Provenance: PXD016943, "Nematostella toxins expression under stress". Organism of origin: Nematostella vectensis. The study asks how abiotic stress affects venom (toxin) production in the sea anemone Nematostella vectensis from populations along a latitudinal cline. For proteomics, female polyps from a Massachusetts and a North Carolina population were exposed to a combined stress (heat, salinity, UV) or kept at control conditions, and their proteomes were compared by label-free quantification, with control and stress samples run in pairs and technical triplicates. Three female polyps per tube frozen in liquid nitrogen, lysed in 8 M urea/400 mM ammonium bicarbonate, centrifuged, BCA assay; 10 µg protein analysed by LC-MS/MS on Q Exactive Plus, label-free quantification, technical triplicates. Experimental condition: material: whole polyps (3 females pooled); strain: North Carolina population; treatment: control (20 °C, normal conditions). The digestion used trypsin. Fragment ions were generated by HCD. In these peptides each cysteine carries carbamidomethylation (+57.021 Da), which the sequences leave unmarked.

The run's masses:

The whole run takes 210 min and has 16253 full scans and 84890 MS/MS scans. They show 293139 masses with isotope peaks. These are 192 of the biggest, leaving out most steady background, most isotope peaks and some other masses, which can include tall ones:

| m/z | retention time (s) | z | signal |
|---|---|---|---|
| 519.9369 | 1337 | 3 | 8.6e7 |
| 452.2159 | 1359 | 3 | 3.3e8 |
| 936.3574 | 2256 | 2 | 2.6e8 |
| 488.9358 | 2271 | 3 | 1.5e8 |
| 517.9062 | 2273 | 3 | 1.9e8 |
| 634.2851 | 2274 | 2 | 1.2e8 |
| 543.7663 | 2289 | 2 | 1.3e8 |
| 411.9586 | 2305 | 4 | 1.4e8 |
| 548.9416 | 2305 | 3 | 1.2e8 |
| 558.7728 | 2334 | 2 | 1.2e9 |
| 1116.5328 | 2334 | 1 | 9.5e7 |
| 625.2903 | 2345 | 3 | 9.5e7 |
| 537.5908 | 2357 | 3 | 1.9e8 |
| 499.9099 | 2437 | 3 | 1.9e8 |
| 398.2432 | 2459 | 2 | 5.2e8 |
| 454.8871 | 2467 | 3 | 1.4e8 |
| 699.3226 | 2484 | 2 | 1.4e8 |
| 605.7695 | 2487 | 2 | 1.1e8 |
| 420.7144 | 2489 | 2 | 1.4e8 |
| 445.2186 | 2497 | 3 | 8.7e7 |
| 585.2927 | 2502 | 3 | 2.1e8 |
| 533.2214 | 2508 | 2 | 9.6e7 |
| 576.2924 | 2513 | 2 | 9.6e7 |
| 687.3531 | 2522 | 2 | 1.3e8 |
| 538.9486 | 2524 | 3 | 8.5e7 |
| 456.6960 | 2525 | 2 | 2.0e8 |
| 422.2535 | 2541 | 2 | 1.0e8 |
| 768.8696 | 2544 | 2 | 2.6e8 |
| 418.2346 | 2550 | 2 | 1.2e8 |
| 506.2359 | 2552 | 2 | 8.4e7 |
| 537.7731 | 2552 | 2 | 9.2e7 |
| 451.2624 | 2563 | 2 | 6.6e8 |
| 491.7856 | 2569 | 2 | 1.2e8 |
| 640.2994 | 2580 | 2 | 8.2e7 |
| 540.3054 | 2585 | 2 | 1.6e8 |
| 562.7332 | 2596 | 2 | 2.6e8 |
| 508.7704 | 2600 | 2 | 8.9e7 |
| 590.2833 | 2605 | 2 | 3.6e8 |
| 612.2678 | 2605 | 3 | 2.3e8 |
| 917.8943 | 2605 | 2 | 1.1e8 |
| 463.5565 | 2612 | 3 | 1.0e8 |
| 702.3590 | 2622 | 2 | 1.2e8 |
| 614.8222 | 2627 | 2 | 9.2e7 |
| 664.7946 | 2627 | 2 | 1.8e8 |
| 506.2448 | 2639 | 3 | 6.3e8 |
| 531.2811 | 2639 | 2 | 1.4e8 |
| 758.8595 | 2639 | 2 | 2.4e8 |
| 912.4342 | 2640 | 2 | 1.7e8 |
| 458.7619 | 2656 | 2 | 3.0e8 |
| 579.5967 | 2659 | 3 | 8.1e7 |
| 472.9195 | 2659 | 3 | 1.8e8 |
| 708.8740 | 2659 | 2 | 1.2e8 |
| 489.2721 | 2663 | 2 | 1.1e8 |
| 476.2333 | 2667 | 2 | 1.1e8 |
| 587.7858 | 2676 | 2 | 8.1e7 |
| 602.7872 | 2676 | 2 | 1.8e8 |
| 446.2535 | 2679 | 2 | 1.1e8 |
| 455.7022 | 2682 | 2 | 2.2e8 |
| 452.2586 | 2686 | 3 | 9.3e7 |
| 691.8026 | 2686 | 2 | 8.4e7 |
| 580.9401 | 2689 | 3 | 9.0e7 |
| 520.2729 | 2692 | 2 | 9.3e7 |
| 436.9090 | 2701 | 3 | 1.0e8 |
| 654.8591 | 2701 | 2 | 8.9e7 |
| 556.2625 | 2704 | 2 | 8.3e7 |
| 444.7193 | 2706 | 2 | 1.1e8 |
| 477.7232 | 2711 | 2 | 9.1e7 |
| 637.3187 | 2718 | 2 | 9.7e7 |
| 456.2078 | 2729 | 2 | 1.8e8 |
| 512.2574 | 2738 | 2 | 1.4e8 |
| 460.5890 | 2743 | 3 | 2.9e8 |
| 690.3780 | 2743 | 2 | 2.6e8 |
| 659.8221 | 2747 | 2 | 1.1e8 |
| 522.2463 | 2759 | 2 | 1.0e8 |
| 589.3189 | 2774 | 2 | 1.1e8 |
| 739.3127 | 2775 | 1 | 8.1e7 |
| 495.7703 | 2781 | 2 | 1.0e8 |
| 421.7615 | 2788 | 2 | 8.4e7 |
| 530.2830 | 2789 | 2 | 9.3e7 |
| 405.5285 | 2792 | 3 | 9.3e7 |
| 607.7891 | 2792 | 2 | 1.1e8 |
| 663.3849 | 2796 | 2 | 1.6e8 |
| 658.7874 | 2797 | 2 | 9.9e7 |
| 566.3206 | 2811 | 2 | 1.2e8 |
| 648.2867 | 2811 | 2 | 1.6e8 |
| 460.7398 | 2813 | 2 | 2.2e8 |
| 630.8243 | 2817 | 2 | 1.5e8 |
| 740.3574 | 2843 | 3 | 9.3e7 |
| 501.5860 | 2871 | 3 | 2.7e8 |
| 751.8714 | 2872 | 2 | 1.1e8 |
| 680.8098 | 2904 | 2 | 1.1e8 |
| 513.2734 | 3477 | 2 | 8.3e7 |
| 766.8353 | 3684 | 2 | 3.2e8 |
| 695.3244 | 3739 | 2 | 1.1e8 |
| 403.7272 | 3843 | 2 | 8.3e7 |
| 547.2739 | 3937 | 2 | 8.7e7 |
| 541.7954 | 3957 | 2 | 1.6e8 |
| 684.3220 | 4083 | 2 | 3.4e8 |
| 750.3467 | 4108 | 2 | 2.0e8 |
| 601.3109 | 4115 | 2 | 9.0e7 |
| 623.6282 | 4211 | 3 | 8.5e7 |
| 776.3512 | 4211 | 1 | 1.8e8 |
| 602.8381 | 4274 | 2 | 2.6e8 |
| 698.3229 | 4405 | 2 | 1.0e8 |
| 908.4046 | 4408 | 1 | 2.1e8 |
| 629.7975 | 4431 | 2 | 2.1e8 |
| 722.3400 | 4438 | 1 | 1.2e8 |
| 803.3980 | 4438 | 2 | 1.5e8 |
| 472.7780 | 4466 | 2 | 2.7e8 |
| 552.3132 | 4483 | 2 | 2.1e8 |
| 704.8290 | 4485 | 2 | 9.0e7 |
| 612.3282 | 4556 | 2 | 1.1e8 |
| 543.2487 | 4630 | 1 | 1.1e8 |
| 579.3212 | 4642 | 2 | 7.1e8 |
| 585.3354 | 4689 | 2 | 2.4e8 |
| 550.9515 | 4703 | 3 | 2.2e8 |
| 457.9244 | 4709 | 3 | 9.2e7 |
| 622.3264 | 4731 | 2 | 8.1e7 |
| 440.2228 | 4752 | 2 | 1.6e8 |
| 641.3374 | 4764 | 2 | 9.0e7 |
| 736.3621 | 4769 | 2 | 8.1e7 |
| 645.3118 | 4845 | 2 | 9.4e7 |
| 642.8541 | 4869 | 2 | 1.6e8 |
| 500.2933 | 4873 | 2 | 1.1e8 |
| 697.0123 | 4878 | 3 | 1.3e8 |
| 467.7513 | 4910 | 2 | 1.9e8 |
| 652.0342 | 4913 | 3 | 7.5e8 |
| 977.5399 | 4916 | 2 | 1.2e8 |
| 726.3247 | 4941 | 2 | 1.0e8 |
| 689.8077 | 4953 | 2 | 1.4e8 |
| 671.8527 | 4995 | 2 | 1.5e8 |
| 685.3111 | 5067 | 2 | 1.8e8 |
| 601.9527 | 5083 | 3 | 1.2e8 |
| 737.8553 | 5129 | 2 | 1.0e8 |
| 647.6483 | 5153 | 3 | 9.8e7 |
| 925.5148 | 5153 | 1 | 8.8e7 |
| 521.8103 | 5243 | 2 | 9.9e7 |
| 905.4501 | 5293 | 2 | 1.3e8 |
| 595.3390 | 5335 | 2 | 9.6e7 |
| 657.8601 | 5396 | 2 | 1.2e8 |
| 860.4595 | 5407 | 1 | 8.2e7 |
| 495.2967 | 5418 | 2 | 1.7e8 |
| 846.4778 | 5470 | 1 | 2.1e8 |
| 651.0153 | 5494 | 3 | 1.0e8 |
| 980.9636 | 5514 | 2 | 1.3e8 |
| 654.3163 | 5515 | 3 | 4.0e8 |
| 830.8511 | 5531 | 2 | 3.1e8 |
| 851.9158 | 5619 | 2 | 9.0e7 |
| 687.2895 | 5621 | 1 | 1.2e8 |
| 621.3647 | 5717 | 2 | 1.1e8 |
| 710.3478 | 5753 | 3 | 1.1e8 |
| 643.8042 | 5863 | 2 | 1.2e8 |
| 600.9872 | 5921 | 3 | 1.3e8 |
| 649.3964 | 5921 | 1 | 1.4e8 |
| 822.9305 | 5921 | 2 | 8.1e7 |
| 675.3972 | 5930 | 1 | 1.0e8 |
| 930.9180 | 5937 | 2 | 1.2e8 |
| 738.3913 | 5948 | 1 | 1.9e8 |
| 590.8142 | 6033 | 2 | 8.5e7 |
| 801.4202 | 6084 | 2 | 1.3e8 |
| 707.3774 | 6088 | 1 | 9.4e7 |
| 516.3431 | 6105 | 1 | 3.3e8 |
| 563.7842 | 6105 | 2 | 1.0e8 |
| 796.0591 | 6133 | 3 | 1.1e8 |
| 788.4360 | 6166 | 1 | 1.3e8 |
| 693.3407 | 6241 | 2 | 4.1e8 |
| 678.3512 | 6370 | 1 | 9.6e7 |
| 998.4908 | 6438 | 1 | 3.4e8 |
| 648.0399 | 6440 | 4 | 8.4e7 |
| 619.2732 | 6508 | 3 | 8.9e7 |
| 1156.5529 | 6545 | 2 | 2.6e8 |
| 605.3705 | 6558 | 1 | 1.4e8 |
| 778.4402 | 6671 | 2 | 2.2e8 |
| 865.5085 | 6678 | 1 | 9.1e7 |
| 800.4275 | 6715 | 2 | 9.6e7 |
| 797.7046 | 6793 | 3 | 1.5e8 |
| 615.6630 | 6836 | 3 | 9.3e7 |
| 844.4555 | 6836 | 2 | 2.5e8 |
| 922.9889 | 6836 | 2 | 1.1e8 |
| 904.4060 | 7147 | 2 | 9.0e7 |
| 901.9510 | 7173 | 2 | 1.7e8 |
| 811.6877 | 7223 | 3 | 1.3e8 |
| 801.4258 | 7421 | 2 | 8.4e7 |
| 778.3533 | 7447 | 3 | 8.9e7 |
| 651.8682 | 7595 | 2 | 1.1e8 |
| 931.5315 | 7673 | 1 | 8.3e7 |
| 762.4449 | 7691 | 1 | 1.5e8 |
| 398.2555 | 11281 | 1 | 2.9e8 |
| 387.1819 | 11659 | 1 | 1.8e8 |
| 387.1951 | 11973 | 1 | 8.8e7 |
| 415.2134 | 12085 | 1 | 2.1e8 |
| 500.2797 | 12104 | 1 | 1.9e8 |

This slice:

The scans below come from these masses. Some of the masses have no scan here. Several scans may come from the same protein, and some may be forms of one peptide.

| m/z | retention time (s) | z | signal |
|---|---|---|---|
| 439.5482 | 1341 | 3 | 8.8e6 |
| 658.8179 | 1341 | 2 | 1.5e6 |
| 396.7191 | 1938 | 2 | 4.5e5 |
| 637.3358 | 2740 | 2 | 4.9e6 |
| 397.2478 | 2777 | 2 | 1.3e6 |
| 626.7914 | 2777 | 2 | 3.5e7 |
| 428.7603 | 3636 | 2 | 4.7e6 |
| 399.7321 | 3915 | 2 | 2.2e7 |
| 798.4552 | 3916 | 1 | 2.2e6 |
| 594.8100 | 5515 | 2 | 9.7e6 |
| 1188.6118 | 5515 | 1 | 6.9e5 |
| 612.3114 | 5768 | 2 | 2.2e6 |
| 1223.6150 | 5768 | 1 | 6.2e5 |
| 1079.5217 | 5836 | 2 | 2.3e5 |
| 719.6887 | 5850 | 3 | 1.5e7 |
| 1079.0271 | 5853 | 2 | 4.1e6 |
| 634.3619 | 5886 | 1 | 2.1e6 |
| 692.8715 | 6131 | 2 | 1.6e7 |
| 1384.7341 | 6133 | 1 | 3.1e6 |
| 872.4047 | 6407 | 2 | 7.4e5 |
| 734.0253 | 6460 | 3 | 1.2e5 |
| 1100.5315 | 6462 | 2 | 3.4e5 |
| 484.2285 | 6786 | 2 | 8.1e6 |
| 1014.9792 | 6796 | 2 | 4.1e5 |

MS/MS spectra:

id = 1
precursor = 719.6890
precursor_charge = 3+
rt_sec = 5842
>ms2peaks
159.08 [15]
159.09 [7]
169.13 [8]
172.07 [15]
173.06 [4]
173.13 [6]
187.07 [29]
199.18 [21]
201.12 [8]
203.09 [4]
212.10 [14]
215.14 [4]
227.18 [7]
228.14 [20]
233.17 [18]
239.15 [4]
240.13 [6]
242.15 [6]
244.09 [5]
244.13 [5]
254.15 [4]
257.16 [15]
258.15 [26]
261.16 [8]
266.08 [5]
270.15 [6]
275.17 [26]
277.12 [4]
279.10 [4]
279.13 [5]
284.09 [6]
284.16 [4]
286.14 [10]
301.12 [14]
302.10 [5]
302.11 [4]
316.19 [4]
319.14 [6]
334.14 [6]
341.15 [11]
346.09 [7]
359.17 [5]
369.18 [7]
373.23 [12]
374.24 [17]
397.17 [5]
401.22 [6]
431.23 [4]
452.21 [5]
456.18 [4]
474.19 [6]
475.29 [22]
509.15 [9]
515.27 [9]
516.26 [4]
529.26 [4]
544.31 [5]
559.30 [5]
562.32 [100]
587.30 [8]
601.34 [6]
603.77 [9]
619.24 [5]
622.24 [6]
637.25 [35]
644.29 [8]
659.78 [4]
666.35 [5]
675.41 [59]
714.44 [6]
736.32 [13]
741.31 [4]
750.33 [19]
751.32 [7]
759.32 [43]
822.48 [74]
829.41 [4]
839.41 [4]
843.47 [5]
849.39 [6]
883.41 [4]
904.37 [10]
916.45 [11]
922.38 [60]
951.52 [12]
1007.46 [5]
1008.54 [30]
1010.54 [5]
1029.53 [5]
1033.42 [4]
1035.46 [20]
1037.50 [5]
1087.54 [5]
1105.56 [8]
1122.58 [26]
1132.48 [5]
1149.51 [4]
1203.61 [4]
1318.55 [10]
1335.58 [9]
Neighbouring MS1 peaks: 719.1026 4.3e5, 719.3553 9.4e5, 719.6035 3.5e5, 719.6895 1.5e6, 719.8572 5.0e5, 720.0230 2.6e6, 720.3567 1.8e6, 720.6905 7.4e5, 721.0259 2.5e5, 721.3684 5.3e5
Fragment ions: 275.17 (y2 +QK), 374.24 (y3 +V), 475.29 (y4 +T), 562.32 (y5 +S), 675.41 (y6 +I), 822.48 (y7 +F), 951.52 (y8 +E), 1008.54 (y9 +G), 1122.58 (y10 +N), 187.07 (b2 +DA), 286.14 (b3 +V), 529.26 (b5 +KD), 644.29 (b6 +D), 759.32 (b7 +D), 922.38 (b8 +Y), 1035.46 (b9 +L), 1149.51 (b10 +N), 603.77 (b11^2 +G), 1335.58 (b12 +E), 257.16 (y2-H2O), 544.31 (y5-H2O), 1105.56 (y10-NH3), 741.31 (b7-H2O), 904.37 (b8-H2O), 1132.48 (b10-NH3), 1318.55 (b12-NH3), 659.78 (b12-NH3^2), 159.08 (a2), 258.15 (a3), 172.07 (NG internal), 173.13 (IS-CO internal), 201.12 (IS internal), 228.14 (LN internal), 233.17 (FI-CO internal), 244.13 (KD internal), 261.16 (FI internal), 277.12 (EF internal), 279.10 (DY internal), 301.12 (NGE internal), 334.14 (GEF internal), 346.09 (DDD internal), 474.19 (KDDD internal), 509.15 (DDDY internal)
Leading candidate: DAVKDDDYLNGEFISTVQK
Probability: 99%
Protein: Malate dehydrogenase, cytoplasmic (NEMVEDRAFT_v1g185681, A7S4V3)

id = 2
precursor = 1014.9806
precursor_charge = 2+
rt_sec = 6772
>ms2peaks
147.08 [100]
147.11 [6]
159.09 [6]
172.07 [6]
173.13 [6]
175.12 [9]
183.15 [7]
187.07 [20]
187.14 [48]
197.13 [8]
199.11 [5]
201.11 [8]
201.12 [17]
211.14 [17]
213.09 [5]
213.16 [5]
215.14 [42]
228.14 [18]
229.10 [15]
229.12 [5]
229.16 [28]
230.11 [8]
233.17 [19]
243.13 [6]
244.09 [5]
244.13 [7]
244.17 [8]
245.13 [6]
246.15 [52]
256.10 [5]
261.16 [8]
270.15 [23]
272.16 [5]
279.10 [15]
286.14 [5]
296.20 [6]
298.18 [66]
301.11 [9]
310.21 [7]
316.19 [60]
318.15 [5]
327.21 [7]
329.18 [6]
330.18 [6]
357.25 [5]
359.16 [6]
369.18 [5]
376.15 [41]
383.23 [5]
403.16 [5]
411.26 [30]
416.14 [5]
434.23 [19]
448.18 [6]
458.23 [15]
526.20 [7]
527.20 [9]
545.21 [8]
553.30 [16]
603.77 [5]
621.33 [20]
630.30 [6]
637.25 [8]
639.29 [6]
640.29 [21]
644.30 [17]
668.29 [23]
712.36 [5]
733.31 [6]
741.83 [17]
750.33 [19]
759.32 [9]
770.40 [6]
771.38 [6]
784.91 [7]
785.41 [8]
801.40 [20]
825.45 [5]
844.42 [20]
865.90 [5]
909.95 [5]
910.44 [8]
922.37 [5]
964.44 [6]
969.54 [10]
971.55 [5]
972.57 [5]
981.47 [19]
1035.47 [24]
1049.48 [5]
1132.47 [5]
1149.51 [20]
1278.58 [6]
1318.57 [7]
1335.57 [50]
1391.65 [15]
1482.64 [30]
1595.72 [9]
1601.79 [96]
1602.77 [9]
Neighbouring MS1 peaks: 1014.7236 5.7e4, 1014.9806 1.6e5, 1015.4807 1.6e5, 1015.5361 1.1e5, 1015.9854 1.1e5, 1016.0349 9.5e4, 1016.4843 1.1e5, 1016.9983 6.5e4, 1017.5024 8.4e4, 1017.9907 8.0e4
Against scan 1, the neutral mass is about 128.10 Da lighter. The peaks in common include that scan's b3, b6, b7, b8, b9, b10, b11^2 and b12. Shifted by that mass: scan 1's y2 to 147.08 (y1 here), y3 to 246.15 (y2 here), y5 to 434.23 (y4 here).
Fragment ions: 147.08 (y1 +Q), 246.15 (y2 +V), 434.23 (y4 +ST), 187.07 (b2 +DA), 286.14 (b3 +V), 644.30 (b6 +KDD), 759.32 (b7 +D), 922.37 (b8 +Y), 1035.47 (b9 +L), 1149.51 (b10 +N), 603.77 (b11^2 +G), 1335.57 (b12 +E), 668.29 (b12^2), 1482.64 (b13 +F), 741.83 (b13^2), 1595.72 (b14 +I), 228.14 (y2-H2O), 229.12 (y2-NH3), 329.18 (y3-H2O), 1132.47 (b10-NH3), 733.31 (b13-NH3^2), 301.11 (NGE internal), 359.16 (KDD internal), 448.18 (NGEF internal), 458.23 (VKDD internal)
Leading candidate: DAVKDDDYLNGEFISTVQ
Probability: 99%
Protein: Malate dehydrogenase, cytoplasmic (NEMVEDRAFT_v1g185681, A7S4V3)

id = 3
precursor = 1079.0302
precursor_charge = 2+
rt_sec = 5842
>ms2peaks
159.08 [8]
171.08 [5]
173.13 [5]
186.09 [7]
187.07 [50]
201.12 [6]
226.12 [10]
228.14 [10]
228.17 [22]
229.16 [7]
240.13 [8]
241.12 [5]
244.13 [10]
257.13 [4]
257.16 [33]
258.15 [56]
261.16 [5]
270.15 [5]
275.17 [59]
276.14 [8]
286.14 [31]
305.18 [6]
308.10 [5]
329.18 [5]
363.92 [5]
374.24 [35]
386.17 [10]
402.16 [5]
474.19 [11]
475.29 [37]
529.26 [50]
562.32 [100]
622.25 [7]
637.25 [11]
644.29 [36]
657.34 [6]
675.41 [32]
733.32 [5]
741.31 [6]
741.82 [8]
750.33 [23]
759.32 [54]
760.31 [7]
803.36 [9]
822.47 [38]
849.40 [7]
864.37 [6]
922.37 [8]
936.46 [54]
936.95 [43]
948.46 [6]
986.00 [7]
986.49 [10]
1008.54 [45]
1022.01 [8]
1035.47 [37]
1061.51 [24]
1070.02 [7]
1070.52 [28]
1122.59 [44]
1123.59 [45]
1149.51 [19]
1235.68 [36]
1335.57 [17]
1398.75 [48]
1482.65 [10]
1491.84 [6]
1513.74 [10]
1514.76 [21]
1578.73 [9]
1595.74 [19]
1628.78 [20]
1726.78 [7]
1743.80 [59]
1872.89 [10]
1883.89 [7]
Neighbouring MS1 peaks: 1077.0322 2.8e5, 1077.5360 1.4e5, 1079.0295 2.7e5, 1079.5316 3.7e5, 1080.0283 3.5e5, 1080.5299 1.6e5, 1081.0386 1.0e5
The same neutral mass as scan 1, in a different charge state and at about the same time. The peaks in common include scan 1's y2, y3, y4, y5, y6, y7, y9 and y10.
Fragment ions: 275.17 (y2 +QK), 374.24 (y3 +V), 475.29 (y4 +T), 562.32 (y5 +S), 675.41 (y6 +I), 822.47 (y7 +F), 1008.54 (y9 +GE), 1122.59 (y10 +N), 1235.68 (y11 +L), 1398.75 (y12 +Y), 1513.74 (y13 +D), 1628.78 (y14 +D), 1743.80 (y15 +D), 936.46 (y16^2 +K), 986.00 (y17^2 +V), 187.07 (b2 +DA), 286.14 (b3 +V), 529.26 (b5 +KD), 644.29 (b6 +D), 759.32 (b7 +D), 922.37 (b8 +Y), 1035.47 (b9 +L), 1149.51 (b10 +N), 1335.57 (b12 +GE), 1482.65 (b13 +F), 741.82 (b13^2), 1595.74 (b14 +I), 257.16 (y2-H2O), 1726.78 (y15-NH3), 741.31 (b7-H2O), 733.32 (b13-NH3^2), 1578.73 (b14-NH3), 159.08 (a2), 258.15 (a3), 1070.02 (precursor-H2O^2), 1070.52 (precursor-NH3^2), 173.13 (IS-CO internal), 201.12 (IS internal), 228.14 (LN internal), 228.17 (VK internal), 244.13 (KD internal), 261.16 (FI internal), 329.18 (TVQ internal), 474.19 (KDDD internal), 986.49 (y17^2 13C)
Leading candidate: DAVKDDDYLNGEFISTVQK
Probability: 99%
Protein: Malate dehydrogenase, cytoplasmic (NEMVEDRAFT_v1g185681, A7S4V3)

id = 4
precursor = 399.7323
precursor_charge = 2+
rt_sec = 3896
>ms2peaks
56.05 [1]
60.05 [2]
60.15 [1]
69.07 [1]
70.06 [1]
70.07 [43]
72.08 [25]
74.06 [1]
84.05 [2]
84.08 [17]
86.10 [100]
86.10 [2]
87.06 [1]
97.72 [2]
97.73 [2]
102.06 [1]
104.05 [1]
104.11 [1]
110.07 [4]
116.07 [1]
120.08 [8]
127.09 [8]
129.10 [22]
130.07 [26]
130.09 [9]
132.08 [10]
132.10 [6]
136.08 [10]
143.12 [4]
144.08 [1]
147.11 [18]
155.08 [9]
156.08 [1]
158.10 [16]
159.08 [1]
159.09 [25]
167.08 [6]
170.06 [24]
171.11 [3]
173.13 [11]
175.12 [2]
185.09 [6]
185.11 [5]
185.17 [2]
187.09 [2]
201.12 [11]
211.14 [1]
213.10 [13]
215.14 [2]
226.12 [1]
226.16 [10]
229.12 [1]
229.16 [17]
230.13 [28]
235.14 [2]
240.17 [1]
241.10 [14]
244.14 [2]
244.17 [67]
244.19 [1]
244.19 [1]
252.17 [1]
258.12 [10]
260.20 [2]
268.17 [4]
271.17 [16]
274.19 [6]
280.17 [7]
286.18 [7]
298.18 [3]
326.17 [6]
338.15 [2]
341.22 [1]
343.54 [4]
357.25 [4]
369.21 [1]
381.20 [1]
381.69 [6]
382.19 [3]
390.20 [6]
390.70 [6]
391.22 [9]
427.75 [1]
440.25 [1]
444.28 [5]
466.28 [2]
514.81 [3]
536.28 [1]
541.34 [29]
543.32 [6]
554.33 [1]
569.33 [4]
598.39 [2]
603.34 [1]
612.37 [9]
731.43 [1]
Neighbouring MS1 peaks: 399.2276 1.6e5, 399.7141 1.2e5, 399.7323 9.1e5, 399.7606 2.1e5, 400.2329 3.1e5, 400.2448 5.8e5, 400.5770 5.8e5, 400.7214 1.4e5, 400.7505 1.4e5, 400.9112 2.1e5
Fragment ions: 147.11 (y1 +K), 244.17 (y2 +P), 357.25 (y3 +I), 444.28 (y4 +S), 541.34 (y5 +P), 271.17 (y5^2), 612.37 (y6 +A), 258.12 (b2 +WA), 129.10 (y1-H2O), 130.09 (y1-NH3), 226.16 (y2-H2O), 298.18 (y6-NH3^2), 230.13 (a2), 391.22 (precursor-NH3^2), 167.08 (PS-H2O internal), 173.13 (SI-CO internal), 185.09 (PS internal), 201.12 (SI internal), 211.14 (IP internal), 369.21 (APSI internal), 60.05 (S immonium), 70.07 (P immonium), 84.08 (K-NH3 immonium), 86.10 (L/I immonium), 159.09 (W immonium)
Leading candidate: WAPSIPK
Probability: 99%
Protein: Malate dehydrogenase, cytoplasmic (NEMVEDRAFT_v1g185681, A7S4V3)

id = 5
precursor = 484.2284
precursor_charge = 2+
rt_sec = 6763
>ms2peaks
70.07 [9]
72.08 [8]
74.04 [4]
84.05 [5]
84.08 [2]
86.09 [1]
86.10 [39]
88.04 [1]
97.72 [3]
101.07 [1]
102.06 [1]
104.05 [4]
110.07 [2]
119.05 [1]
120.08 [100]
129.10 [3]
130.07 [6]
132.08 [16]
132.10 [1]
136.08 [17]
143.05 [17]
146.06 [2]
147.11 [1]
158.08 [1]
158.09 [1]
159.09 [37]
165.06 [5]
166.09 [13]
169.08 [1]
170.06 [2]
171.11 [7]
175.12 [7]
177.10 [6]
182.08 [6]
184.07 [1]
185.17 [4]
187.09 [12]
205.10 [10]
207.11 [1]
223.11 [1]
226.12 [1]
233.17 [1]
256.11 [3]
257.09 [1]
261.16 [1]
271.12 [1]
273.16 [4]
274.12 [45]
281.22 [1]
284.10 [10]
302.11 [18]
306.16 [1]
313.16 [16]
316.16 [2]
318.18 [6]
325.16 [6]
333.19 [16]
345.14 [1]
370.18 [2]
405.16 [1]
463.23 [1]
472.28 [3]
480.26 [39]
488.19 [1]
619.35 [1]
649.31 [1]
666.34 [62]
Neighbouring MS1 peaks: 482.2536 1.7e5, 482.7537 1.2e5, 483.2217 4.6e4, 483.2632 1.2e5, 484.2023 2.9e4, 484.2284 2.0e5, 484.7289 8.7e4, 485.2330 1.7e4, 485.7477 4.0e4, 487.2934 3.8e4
Fragment ions: 175.12 (y1 +R), 333.19 (y3 +GT), 480.26 (y4 +F), 666.34 (y5 +W), 302.11 (b2 +DW), 488.19 (b3 +W), 158.09 (y1-NH3), 316.16 (y3-NH3), 463.23 (y4-NH3), 649.31 (y5-NH3), 325.16 (y5-NH3^2), 284.10 (b2-H2O), 88.04 (a1), 274.12 (a2), 177.10 (FG-CO internal), 205.10 (FG internal), 120.08 (F immonium), 159.09 (W immonium)
Leading candidate: DWWFGTR
Probability: 70%
Other candidates: none of these (prob. 30%)
Protein: Malate dehydrogenase, cytoplasmic (NEMVEDRAFT_v1g185681, A7S4V3), if the peptide is right

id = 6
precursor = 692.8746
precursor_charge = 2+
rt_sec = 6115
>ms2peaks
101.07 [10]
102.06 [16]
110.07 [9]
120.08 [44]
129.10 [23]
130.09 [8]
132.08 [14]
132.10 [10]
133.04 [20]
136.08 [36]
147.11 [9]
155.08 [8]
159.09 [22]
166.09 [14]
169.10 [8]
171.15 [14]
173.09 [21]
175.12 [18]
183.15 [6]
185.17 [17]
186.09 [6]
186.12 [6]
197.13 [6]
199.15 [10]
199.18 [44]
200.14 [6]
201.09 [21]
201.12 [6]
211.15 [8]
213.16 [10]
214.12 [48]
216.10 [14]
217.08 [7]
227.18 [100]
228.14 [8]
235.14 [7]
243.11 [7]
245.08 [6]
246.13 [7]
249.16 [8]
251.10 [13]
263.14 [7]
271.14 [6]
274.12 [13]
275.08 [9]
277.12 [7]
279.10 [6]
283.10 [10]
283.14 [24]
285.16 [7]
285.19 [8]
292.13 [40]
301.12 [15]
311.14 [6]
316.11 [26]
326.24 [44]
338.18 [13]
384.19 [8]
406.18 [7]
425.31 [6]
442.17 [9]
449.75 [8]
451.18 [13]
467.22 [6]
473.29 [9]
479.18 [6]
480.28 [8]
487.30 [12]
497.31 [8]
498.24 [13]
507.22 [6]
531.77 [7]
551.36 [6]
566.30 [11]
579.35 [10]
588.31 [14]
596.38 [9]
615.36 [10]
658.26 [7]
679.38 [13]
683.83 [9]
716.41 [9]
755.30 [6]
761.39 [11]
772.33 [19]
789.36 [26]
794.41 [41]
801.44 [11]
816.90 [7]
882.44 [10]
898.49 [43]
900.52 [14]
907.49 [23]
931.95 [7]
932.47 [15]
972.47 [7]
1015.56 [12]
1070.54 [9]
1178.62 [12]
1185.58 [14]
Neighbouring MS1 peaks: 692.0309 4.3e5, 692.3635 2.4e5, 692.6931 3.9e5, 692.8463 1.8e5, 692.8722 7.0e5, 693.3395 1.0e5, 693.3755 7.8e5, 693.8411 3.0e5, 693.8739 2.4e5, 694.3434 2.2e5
Fragment ions: 132.10 (y1 +L), 292.13 (y2 +C), 406.18 (y3 +N), 789.36 (y7), 227.18 (b2 +IL), 326.24 (b3 +V), 425.31 (b4 +V), 596.38 (b6 +GN), 274.12 (y2-H2O), 772.33 (y7-NH3), 579.35 (b6-NH3), 199.18 (a2), 271.14 (VGN internal), 283.14 (NPA internal), 658.26 (PANTNC internal), 133.04 (C(cam) immonium)
Leading candidate: ILVVGNPANTNCL
Probability: 99%
Protein: Malate dehydrogenase, cytoplasmic (NEMVEDRAFT_v1g185681, A7S4V3)

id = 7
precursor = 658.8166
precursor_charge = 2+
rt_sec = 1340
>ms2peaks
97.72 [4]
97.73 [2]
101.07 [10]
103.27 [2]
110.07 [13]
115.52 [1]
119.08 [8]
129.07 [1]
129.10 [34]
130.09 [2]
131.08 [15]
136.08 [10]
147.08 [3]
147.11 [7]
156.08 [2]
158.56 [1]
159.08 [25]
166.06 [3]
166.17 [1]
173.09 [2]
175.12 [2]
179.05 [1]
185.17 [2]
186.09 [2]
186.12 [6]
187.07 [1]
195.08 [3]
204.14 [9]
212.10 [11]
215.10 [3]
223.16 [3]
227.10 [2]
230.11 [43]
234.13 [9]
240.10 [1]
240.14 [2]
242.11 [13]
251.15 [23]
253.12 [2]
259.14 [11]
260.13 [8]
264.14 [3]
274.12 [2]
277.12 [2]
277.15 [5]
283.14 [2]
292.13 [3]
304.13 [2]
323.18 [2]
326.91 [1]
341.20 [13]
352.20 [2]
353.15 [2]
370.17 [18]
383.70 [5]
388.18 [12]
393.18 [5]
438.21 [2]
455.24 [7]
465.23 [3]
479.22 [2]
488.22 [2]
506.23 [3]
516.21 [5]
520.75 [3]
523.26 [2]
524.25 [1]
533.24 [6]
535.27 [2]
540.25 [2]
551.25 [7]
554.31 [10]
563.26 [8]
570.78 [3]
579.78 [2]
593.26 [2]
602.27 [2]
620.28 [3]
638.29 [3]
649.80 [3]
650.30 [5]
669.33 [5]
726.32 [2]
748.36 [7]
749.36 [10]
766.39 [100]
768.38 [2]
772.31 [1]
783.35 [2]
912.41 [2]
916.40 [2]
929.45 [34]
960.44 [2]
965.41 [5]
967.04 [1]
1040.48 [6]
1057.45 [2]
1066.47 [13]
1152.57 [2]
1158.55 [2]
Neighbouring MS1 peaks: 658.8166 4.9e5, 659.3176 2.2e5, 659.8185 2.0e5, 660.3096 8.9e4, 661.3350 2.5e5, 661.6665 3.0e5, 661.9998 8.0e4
Fragment ions: 147.11 (y1 +K), 204.14 (y2 +G), 341.20 (y3 +H), 455.24 (y4 +N), 554.31 (y5 +V), 669.33 (y6 +D), 766.39 (y7 +P), 383.70 (y7^2), 929.45 (y8 +Y), 465.23 (y8^2), 1158.55 (y10 +TQ), 579.78 (y10^2), 159.08 (b2 +SA), 260.13 (b3 +T), 388.18 (b4 +Q), 551.25 (b5 +Y), 129.10 (y1-H2O), 130.09 (y1-NH3), 186.12 (y2-H2O), 323.18 (y3-H2O), 438.21 (y4-NH3), 749.36 (y7-NH3), 1040.48 (y9-NH3), 520.75 (y9-NH3^2), 570.78 (y10-H2O^2), 242.11 (b3-H2O), 370.17 (b4-H2O), 533.24 (b5-H2O), 131.08 (a2), 523.26 (a5), 650.30 (precursor-NH3^2), 173.09 (AT internal), 212.10 (TQ-H2O internal), 215.10 (DV internal), 230.11 (TQ internal), 264.14 (QY-CO internal), 292.13 (QY internal), 393.18 (TQY internal), 563.26 (PDVNH internal), 620.28 (PDVNHG internal), 101.07 (Q immonium), 110.07 (H immonium), 136.08 (Y immonium)
Leading candidate: SATQYPDVNHGK
Probability: 99%
Protein: Malate dehydrogenase, cytoplasmic (NEMVEDRAFT_v1g185681, A7S4V3)

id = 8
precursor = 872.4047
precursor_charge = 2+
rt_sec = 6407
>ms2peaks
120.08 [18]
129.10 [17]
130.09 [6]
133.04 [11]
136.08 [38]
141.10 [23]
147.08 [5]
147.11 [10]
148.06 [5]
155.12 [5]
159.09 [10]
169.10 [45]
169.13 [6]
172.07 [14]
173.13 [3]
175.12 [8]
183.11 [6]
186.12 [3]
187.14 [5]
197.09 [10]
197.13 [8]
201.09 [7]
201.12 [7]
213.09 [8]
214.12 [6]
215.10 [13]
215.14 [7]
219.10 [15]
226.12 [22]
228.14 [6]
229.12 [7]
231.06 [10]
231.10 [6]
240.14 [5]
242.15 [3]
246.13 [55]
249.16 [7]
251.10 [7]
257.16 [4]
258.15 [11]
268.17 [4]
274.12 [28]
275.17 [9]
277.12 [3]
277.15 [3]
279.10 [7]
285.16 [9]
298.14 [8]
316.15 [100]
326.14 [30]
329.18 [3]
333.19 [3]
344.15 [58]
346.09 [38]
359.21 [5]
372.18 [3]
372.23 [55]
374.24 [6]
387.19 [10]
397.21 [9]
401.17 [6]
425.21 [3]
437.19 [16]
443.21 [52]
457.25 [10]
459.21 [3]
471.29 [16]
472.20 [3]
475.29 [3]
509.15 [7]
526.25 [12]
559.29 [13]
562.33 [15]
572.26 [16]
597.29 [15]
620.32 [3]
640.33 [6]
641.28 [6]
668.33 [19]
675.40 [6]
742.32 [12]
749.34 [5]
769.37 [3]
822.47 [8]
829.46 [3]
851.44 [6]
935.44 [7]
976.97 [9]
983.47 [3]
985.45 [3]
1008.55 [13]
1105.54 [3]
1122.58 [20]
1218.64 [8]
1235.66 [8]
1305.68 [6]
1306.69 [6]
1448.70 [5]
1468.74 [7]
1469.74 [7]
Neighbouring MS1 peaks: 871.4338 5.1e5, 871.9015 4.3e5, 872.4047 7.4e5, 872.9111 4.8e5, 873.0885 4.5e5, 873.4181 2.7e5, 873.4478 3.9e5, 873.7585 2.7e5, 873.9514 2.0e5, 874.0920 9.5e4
Against scan 1, the neutral mass is about 413.25 Da lighter. Shared peaks include that scan's y2, y3, y4, y5, y6, y7, y9 and y10.
Fragment ions: 147.11 (y1 +K), 275.17 (y2 +Q), 374.24 (y3 +V), 475.29 (y4 +T), 562.33 (y5 +S), 675.40 (y6 +I), 822.47 (y7 +F), 1008.55 (y9 +GE), 1122.58 (y10 +N), 1235.66 (y11 +L), 231.06 (b2 +DD), 346.09 (b3 +D), 509.15 (b4 +Y), 129.10 (y1-H2O), 130.09 (y1-NH3), 257.16 (y2-H2O), 258.15 (y2-NH3), 1218.64 (y11-NH3), 120.08 (F immonium), 136.08 (Y immonium)
Leading candidate: DDDYLNGEFISTVQK
Probability: 90%
Protein: Malate dehydrogenase, cytoplasmic (NEMVEDRAFT_v1g185681, A7S4V3)

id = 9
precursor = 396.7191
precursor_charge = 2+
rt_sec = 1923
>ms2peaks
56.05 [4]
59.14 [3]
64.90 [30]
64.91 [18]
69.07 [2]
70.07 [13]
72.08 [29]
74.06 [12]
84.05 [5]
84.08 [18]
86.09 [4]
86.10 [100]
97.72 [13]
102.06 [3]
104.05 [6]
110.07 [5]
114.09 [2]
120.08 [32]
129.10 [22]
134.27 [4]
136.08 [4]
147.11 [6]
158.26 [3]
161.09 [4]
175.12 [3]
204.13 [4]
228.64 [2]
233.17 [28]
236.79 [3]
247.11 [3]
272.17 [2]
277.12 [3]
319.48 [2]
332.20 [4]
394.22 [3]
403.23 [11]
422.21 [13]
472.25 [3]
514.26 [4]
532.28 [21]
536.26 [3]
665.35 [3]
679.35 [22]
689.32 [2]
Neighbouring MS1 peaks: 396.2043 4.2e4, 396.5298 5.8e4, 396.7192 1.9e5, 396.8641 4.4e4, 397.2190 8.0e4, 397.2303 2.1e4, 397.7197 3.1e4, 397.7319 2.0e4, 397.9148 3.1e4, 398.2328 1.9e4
Fragment ions: 147.11 (y1 +K), 204.13 (y2 +G), 332.20 (y3 +Q), 403.23 (y4 +A), 532.28 (y5 +E), 679.35 (y6 +F), 129.10 (y1-H2O), 514.26 (y5-H2O), 233.17 (a2), 277.12 (FE internal), 84.05 (E-H2O immonium), 84.08 (K-NH3 immonium), 86.10 (L/I immonium), 120.08 (F immonium)
Leading candidate: IFEAQGK
Probability: 99%
Protein: Malate dehydrogenase, cytoplasmic (NEMVEDRAFT_v1g185681, A7S4V3)

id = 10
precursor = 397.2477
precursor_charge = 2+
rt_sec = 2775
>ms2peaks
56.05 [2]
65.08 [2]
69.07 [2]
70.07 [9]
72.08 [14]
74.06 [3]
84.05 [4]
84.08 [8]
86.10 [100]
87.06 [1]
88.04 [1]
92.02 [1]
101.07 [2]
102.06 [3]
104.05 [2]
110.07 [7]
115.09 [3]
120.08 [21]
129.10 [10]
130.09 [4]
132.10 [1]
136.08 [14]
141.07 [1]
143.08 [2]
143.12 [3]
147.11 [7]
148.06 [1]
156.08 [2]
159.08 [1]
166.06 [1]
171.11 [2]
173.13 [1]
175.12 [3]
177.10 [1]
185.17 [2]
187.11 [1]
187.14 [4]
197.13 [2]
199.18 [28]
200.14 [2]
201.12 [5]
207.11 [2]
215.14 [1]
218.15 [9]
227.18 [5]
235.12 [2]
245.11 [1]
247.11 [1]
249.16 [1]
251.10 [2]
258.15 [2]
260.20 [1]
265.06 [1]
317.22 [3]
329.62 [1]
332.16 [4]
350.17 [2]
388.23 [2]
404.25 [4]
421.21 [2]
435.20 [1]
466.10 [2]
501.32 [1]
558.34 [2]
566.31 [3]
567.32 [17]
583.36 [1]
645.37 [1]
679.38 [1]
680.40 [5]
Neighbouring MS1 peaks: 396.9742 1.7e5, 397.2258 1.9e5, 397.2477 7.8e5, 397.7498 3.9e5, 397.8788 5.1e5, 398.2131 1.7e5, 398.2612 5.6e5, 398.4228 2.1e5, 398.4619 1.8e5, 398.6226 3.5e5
Fragment ions: 147.11 (y1 +K), 218.15 (y2 +A), 317.22 (y3 +V), 404.25 (y4 +S), 567.32 (y5 +Y), 680.40 (y6 +L), 227.18 (b2 +LL), 129.10 (y1-H2O), 130.09 (y1-NH3), 200.14 (y2-H2O), 201.12 (y2-NH3), 199.18 (a2), 143.12 (VA-CO internal), 171.11 (VA internal), 187.11 (SV internal), 251.10 (YS internal), 258.15 (SVA internal), 332.16 (YSV-H2O internal), 350.17 (YSV internal), 421.21 (YSVA internal), 72.08 (V immonium), 84.08 (K-NH3 immonium), 86.10 (L/I immonium), 136.08 (Y immonium)
Leading candidate: LLYSVAK
Probability: 99%
Protein: Malate dehydrogenase, cytoplasmic (NEMVEDRAFT_v1g185681, A7S4V3)

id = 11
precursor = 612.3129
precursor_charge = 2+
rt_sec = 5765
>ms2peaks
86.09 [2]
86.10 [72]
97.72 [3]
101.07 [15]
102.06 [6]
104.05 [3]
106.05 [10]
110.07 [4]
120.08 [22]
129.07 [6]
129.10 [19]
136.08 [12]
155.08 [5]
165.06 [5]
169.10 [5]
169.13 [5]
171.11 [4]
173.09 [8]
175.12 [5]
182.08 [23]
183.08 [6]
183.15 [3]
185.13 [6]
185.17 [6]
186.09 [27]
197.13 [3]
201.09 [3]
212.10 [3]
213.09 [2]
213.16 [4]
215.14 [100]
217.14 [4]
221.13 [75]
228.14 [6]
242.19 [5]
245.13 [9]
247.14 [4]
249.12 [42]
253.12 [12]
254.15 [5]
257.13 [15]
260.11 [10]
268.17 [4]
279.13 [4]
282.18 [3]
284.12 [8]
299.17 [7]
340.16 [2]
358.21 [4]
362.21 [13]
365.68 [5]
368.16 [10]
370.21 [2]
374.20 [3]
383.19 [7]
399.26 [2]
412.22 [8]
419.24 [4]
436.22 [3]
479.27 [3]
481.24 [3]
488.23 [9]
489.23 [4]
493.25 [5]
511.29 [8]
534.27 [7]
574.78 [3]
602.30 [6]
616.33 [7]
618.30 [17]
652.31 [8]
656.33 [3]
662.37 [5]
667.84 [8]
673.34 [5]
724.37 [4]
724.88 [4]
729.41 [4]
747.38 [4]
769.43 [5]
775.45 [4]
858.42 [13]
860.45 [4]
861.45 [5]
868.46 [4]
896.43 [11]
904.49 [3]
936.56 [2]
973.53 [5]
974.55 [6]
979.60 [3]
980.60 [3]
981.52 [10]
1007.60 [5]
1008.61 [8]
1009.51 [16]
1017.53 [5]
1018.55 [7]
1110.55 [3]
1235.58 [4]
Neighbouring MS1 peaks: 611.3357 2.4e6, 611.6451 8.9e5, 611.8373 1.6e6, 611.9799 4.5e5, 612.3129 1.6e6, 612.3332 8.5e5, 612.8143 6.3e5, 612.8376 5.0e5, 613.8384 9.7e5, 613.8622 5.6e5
Fragment ions: 182.08 (y1 +Y), 253.12 (y2 +A), 260.11 (b2 +VC), 602.30 (b6), 673.34 (b7 +A), 858.42 (b9 +GQ), 86.10 (L/I immonium), 101.07 (Q immonium), 136.08 (Y immonium)
Leading candidate: VCITGAAGQIAY
Probability: 85%
Other candidates: none of these (prob. 15%)
Protein: Malate dehydrogenase, cytoplasmic (NEMVEDRAFT_v1g185681, A7S4V3)

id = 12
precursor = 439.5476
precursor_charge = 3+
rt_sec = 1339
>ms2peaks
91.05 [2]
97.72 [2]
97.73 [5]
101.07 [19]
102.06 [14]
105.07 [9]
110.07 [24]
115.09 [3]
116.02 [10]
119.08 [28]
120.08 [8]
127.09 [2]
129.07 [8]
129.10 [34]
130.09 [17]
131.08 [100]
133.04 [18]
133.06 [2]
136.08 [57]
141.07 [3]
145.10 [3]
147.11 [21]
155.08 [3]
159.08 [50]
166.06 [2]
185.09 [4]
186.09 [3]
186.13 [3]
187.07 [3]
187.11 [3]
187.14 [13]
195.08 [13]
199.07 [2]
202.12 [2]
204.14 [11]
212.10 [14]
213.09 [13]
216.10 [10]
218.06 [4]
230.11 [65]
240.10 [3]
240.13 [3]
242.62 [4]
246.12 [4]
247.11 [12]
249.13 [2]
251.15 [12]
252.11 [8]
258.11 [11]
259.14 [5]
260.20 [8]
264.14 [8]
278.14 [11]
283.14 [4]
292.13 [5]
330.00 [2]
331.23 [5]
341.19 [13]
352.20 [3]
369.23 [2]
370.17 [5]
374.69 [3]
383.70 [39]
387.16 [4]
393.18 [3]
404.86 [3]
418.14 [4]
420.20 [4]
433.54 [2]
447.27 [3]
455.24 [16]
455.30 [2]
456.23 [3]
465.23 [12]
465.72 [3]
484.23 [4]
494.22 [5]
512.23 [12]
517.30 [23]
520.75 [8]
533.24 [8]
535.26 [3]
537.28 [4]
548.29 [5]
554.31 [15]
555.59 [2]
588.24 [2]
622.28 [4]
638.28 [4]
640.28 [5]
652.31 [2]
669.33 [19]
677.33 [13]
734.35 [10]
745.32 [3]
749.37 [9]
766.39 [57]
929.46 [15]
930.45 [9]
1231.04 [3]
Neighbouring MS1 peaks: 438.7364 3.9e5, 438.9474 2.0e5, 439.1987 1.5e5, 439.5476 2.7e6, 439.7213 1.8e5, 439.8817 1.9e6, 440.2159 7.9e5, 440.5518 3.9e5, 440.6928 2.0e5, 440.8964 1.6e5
Same neutral mass as scan 7, in a different charge state and at about the same time. The peaks in common include scan 7's y3, y4, y5, y6, y7, y7^2, y8 and y8^2.
Fragment ions: 147.11 (y1 +K), 204.14 (y2 +G), 341.19 (y3 +H), 455.24 (y4 +N), 554.31 (y5 +V), 669.33 (y6 +D), 766.39 (y7 +P), 383.70 (y7^2), 929.46 (y8 +Y), 465.23 (y8^2), 159.08 (b2 +SA), 129.10 (y1-H2O), 130.09 (y1-NH3), 186.13 (y2-H2O), 187.11 (y2-NH3), 537.28 (y5-NH3), 652.31 (y6-NH3), 749.37 (y7-NH3), 374.69 (y7-H2O^2), 520.75 (y9-NH3^2), 141.07 (b2-H2O), 370.17 (b4-H2O), 533.24 (b5-H2O), 745.32 (b7-H2O), 131.08 (a2), 433.54 (precursor-H2O^3), 185.09 (PD-CO internal), 202.12 (TQ-CO internal), 212.10 (TQ-H2O internal), 213.09 (PD internal), 230.11 (TQ internal), 252.11 (NH internal), 264.14 (QY-CO internal), 292.13 (QY internal), 393.18 (TQY internal), 101.07 (Q immonium), 110.07 (H immonium), 136.08 (Y immonium)
Leading candidate: SATQYPDVNHGK
Probability: 99%
Protein: Malate dehydrogenase, cytoplasmic (NEMVEDRAFT_v1g185681, A7S4V3)

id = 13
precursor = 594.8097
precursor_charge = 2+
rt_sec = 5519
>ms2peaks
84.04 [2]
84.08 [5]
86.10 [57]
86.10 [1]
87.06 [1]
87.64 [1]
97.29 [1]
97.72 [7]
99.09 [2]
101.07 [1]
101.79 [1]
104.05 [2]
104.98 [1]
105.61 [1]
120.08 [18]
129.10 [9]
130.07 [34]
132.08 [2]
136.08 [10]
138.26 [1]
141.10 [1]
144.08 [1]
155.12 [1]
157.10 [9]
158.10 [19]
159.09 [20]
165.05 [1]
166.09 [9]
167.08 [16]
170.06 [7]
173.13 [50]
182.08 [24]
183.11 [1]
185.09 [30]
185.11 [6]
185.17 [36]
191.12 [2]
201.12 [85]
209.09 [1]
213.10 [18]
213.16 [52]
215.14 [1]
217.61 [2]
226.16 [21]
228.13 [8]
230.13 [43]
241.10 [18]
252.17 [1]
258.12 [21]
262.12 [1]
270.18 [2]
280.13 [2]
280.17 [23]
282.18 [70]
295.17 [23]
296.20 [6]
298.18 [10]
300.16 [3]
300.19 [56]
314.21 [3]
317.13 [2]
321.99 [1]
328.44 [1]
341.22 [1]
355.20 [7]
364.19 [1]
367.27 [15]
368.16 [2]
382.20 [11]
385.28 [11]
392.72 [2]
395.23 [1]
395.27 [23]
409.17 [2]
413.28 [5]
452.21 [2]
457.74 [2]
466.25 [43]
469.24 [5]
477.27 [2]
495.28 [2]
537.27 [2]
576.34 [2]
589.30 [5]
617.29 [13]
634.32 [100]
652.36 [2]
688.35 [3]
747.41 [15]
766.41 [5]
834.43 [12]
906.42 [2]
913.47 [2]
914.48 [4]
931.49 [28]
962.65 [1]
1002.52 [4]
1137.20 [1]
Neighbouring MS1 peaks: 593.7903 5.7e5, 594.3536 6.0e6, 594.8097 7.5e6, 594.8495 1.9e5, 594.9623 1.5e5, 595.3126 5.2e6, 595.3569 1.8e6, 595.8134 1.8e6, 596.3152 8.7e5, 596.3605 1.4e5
Compared with scan 4, this peptide measures about 390.15 Da heavier. Recurring here: that scan's b2. Moved by the same mass: that scan's y1 to 537.27 (y4 here), y2 to 634.32 (y5 here), y3 to 747.41 (y6 here), y4 to 834.43 (y7 here), y5 to 931.49 (y8 here).
Fragment ions: 166.09 (y1 +F), 280.13 (y2 +N), 409.17 (y3 +E), 537.27 (y4 +K), 634.32 (y5 +P), 747.41 (y6 +I), 834.43 (y7 +S), 931.49 (y8 +P), 466.25 (y8^2), 1002.52 (y9 +A), 258.12 (b2 +WA), 262.12 (y2-H2O), 617.29 (y5-NH3), 913.47 (y8-H2O), 457.74 (y8-NH3^2), 230.13 (a2), 280.17 (PSI-H2O internal), 298.18 (PSI internal), 355.20 (PKE internal), 469.24 (PKEN internal), 652.36 (PSIPKE internal), 84.04 (E-H2O immonium), 84.08 (K-NH3 immonium), 86.10 (L/I immonium), 87.06 (N immonium), 120.08 (F immonium), 159.09 (W immonium)
Leading candidate: WAPSIPKENF
Probability: 99%
Protein: Malate dehydrogenase, cytoplasmic (NEMVEDRAFT_v1g185681, A7S4V3)

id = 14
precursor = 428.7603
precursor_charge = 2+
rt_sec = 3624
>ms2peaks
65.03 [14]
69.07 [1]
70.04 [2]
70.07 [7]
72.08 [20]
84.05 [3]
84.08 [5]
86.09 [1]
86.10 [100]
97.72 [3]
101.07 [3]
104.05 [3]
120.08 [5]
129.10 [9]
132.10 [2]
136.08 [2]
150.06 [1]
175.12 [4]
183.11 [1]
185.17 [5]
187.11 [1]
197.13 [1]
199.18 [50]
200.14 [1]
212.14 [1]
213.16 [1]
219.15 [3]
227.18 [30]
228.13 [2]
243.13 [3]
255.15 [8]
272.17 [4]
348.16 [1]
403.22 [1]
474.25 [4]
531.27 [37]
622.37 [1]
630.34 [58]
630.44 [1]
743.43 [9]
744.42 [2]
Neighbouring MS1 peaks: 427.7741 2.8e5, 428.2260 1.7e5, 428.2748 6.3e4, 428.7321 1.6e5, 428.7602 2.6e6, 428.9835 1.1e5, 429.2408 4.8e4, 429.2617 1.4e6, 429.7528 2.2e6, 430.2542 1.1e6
Fragment ions: 175.12 (y1 +R), 272.17 (y2 +P), 403.22 (y3 +M), 474.25 (y4 +A), 531.27 (y5 +G), 630.34 (y6 +V), 743.43 (y7 +L), 227.18 (b2 +IL), 255.15 (y2-NH3), 199.18 (a2), 185.17 (LV-CO internal), 213.16 (LV internal), 228.13 (VGA internal), 70.07 (P immonium), 72.08 (V immonium), 86.10 (L/I immonium), 104.05 (M immonium)
Leading candidate: ILVGAMPR
Probability: 99%
Protein: Malate dehydrogenase, cytoplasmic (NEMVEDRAFT_v1g185681, A7S4V3)

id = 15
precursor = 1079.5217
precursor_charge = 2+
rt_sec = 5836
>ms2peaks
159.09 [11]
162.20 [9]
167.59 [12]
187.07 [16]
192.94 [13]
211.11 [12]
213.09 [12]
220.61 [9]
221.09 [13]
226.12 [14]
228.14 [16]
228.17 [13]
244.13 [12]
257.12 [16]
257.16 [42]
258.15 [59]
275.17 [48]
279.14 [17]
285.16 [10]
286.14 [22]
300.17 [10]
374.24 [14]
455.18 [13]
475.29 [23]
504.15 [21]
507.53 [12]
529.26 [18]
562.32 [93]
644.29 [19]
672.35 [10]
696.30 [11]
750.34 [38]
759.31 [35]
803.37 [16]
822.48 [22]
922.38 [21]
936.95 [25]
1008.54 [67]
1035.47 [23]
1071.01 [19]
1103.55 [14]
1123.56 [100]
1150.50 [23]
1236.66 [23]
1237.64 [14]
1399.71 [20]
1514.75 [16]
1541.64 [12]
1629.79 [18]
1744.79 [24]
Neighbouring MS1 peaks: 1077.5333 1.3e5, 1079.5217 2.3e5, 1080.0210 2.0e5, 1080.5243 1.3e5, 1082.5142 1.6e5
Against scan 3, this peptide measures about 0.98 Da heavier. Shared peaks include that scan's b8, b9, y2, y3, y4, y5, y7 and y9. Shifted by that mass: that scan's b10 to 1150.50, y10 to 1123.56, y11 to 1236.66, y12 to 1399.71, y13 to 1514.75.
Fragment ions: 275.17 (y2 +QK), 374.24 (y3 +V), 475.29 (y4 +T), 562.32 (y5 +S), 822.48 (y7 +FI), 1008.54 (y9 +GE), 1123.56 (y10 +N[+0.9840]), 1236.66 (y11 +L), 1399.71 (y12 +Y), 1514.75 (y13 +D), 1629.79 (y14 +D), 1744.79 (y15 +D), 936.95 (y16^2 +K), 187.07 (b2 +DA), 286.14 (b3 +V), 529.26 (b5 +KD), 644.29 (b6 +D), 759.31 (b7 +D), 922.38 (b8 +Y), 1035.47 (b9 +L), 1150.50 (b10 +N[+0.9840]), 257.16 (y2-H2O), 258.15 (a3), 1071.01 (precursor-NH3^2), 228.14 (VQ internal), 228.17 (VK internal), 244.13 (KD internal)
Leading candidate: DAVKDDDYLN[+0.9840]GEFISTVQK
Probability: 99%
Protein: Malate dehydrogenase, cytoplasmic (NEMVEDRAFT_v1g185681, A7S4V3)

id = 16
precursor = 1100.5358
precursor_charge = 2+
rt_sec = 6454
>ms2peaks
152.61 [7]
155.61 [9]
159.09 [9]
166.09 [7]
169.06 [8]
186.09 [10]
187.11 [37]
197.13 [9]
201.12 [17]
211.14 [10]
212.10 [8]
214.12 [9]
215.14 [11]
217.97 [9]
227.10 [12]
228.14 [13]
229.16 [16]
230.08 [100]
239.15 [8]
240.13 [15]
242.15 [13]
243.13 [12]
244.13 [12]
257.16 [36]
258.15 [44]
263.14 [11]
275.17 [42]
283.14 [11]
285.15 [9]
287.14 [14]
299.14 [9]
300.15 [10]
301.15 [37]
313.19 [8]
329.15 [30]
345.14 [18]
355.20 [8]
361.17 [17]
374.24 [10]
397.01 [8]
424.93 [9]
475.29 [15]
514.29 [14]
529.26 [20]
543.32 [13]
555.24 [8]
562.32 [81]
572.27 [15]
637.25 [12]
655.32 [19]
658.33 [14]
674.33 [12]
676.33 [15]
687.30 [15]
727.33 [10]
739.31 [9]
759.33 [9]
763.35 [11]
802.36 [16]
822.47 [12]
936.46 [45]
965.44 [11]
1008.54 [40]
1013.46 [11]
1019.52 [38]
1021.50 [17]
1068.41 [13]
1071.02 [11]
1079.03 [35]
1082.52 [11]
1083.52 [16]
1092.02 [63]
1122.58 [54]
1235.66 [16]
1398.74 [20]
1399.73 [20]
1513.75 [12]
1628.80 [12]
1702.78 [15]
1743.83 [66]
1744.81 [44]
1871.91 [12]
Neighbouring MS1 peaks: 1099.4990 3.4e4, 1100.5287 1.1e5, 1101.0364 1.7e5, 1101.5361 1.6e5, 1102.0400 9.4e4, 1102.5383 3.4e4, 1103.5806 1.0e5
Against scan 3, this peptide measures about 43.01 Da heavier. The peaks in common include that scan's y9, y10, y11, y12, y13, y14, y15 and y16^2. Moved by the same mass: that scan's b2 to 230.08, b3 to 329.15, b5 to 572.27, b6 to 687.30.
Fragment ions: 275.17 (y2 +QK), 374.24 (y3 +V), 475.29 (y4 +T), 562.32 (y5 +S), 822.47 (y7 +FI), 1008.54 (y9 +GE), 1122.58 (y10 +N), 1235.66 (y11 +L), 1398.74 (y12 +Y), 1513.75 (y13 +D), 1628.80 (y14 +D), 1743.83 (y15 +D), 1871.91 (y16 +K), 936.46 (y16^2), 1021.50 (y18^2 +AV), 230.08 (b2 +[+43.0058]-DA), 329.15 (b3 +V), 572.27 (b5 +KD), 687.30 (b6 +D), 257.16 (y2-H2O), 258.15 (y2-NH3), 555.24 (b5-NH3), 301.15 (a3), 1092.02 (precursor-NH3^2), 201.12 (IS internal), 228.14 (LN internal), 244.13 (KD internal), 1399.73 (y12 13C)
Leading candidate: [+43.0058]-DAVKDDDYLNGEFISTVQK
Probability: 90%
Protein: Malate dehydrogenase, cytoplasmic (NEMVEDRAFT_v1g185681, A7S4V3)

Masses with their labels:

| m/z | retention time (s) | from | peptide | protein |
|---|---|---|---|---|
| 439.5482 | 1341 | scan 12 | SATQYPDVNHGK | Malate dehydrogenase, cytoplasmic (A7S4V3) |
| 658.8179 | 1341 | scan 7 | SATQYPDVNHGK | Malate dehydrogenase, cytoplasmic (A7S4V3) |
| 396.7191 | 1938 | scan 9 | IFEAQGK | Malate dehydrogenase, cytoplasmic (A7S4V3) |
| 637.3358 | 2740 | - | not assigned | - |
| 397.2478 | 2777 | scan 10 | LLYSVAK | Malate dehydrogenase, cytoplasmic (A7S4V3) |
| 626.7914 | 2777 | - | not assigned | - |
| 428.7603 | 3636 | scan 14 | ILVGAMPR | Malate dehydrogenase, cytoplasmic (A7S4V3) |
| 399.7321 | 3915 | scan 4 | WAPSIPK | Malate dehydrogenase, cytoplasmic (A7S4V3) |
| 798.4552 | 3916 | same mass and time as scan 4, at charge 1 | WAPSIPK | Malate dehydrogenase, cytoplasmic (A7S4V3) |
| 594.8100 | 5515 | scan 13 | WAPSIPKENF | Malate dehydrogenase, cytoplasmic (A7S4V3) |
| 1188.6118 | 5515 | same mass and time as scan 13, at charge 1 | WAPSIPKENF | Malate dehydrogenase, cytoplasmic (A7S4V3) |
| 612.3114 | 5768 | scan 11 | VCITGAAGQIAY | Malate dehydrogenase, cytoplasmic (A7S4V3) |
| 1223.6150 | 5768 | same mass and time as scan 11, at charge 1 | VCITGAAGQIAY | Malate dehydrogenase, cytoplasmic (A7S4V3) |
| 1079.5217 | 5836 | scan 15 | DAVKDDDYLN[+0.9840]GEFISTVQK | Malate dehydrogenase, cytoplasmic (A7S4V3) |
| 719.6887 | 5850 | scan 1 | DAVKDDDYLNGEFISTVQK | Malate dehydrogenase, cytoplasmic (A7S4V3) |
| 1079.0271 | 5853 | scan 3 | DAVKDDDYLNGEFISTVQK | Malate dehydrogenase, cytoplasmic (A7S4V3) |
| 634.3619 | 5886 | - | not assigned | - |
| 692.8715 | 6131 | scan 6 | ILVVGNPANTNCL | Malate dehydrogenase, cytoplasmic (A7S4V3) |
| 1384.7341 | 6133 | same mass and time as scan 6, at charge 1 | ILVVGNPANTNCL | Malate dehydrogenase, cytoplasmic (A7S4V3) |
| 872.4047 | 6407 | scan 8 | DDDYLNGEFISTVQK | Malate dehydrogenase, cytoplasmic (A7S4V3) |
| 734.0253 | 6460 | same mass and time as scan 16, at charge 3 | [+43.0058]-DAVKDDDYLNGEFISTVQK | Malate dehydrogenase, cytoplasmic (A7S4V3) |
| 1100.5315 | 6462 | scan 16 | [+43.0058]-DAVKDDDYLNGEFISTVQK | Malate dehydrogenase, cytoplasmic (A7S4V3) |
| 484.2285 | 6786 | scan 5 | DWWFGTR (uncertain) | Malate dehydrogenase, cytoplasmic (A7S4V3), if the peptide is right |
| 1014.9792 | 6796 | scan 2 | DAVKDDDYLNGEFISTVQ | Malate dehydrogenase, cytoplasmic (A7S4V3) |

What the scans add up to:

- Scans 1, 2, 3, 4, 6, 7, 8, 9, 10, 11, 12, 13, 14, 15 and 16: 11 peptides of Malate dehydrogenase, cytoplasmic (NEMVEDRAFT_v1g185681, A7S4V3). These scans cover residues 7-18, 20-26, 85-92, 108-114, 126-138, 143-152, 188-199 and 211-229 of its 333 residues. Scan 5 may belong here too.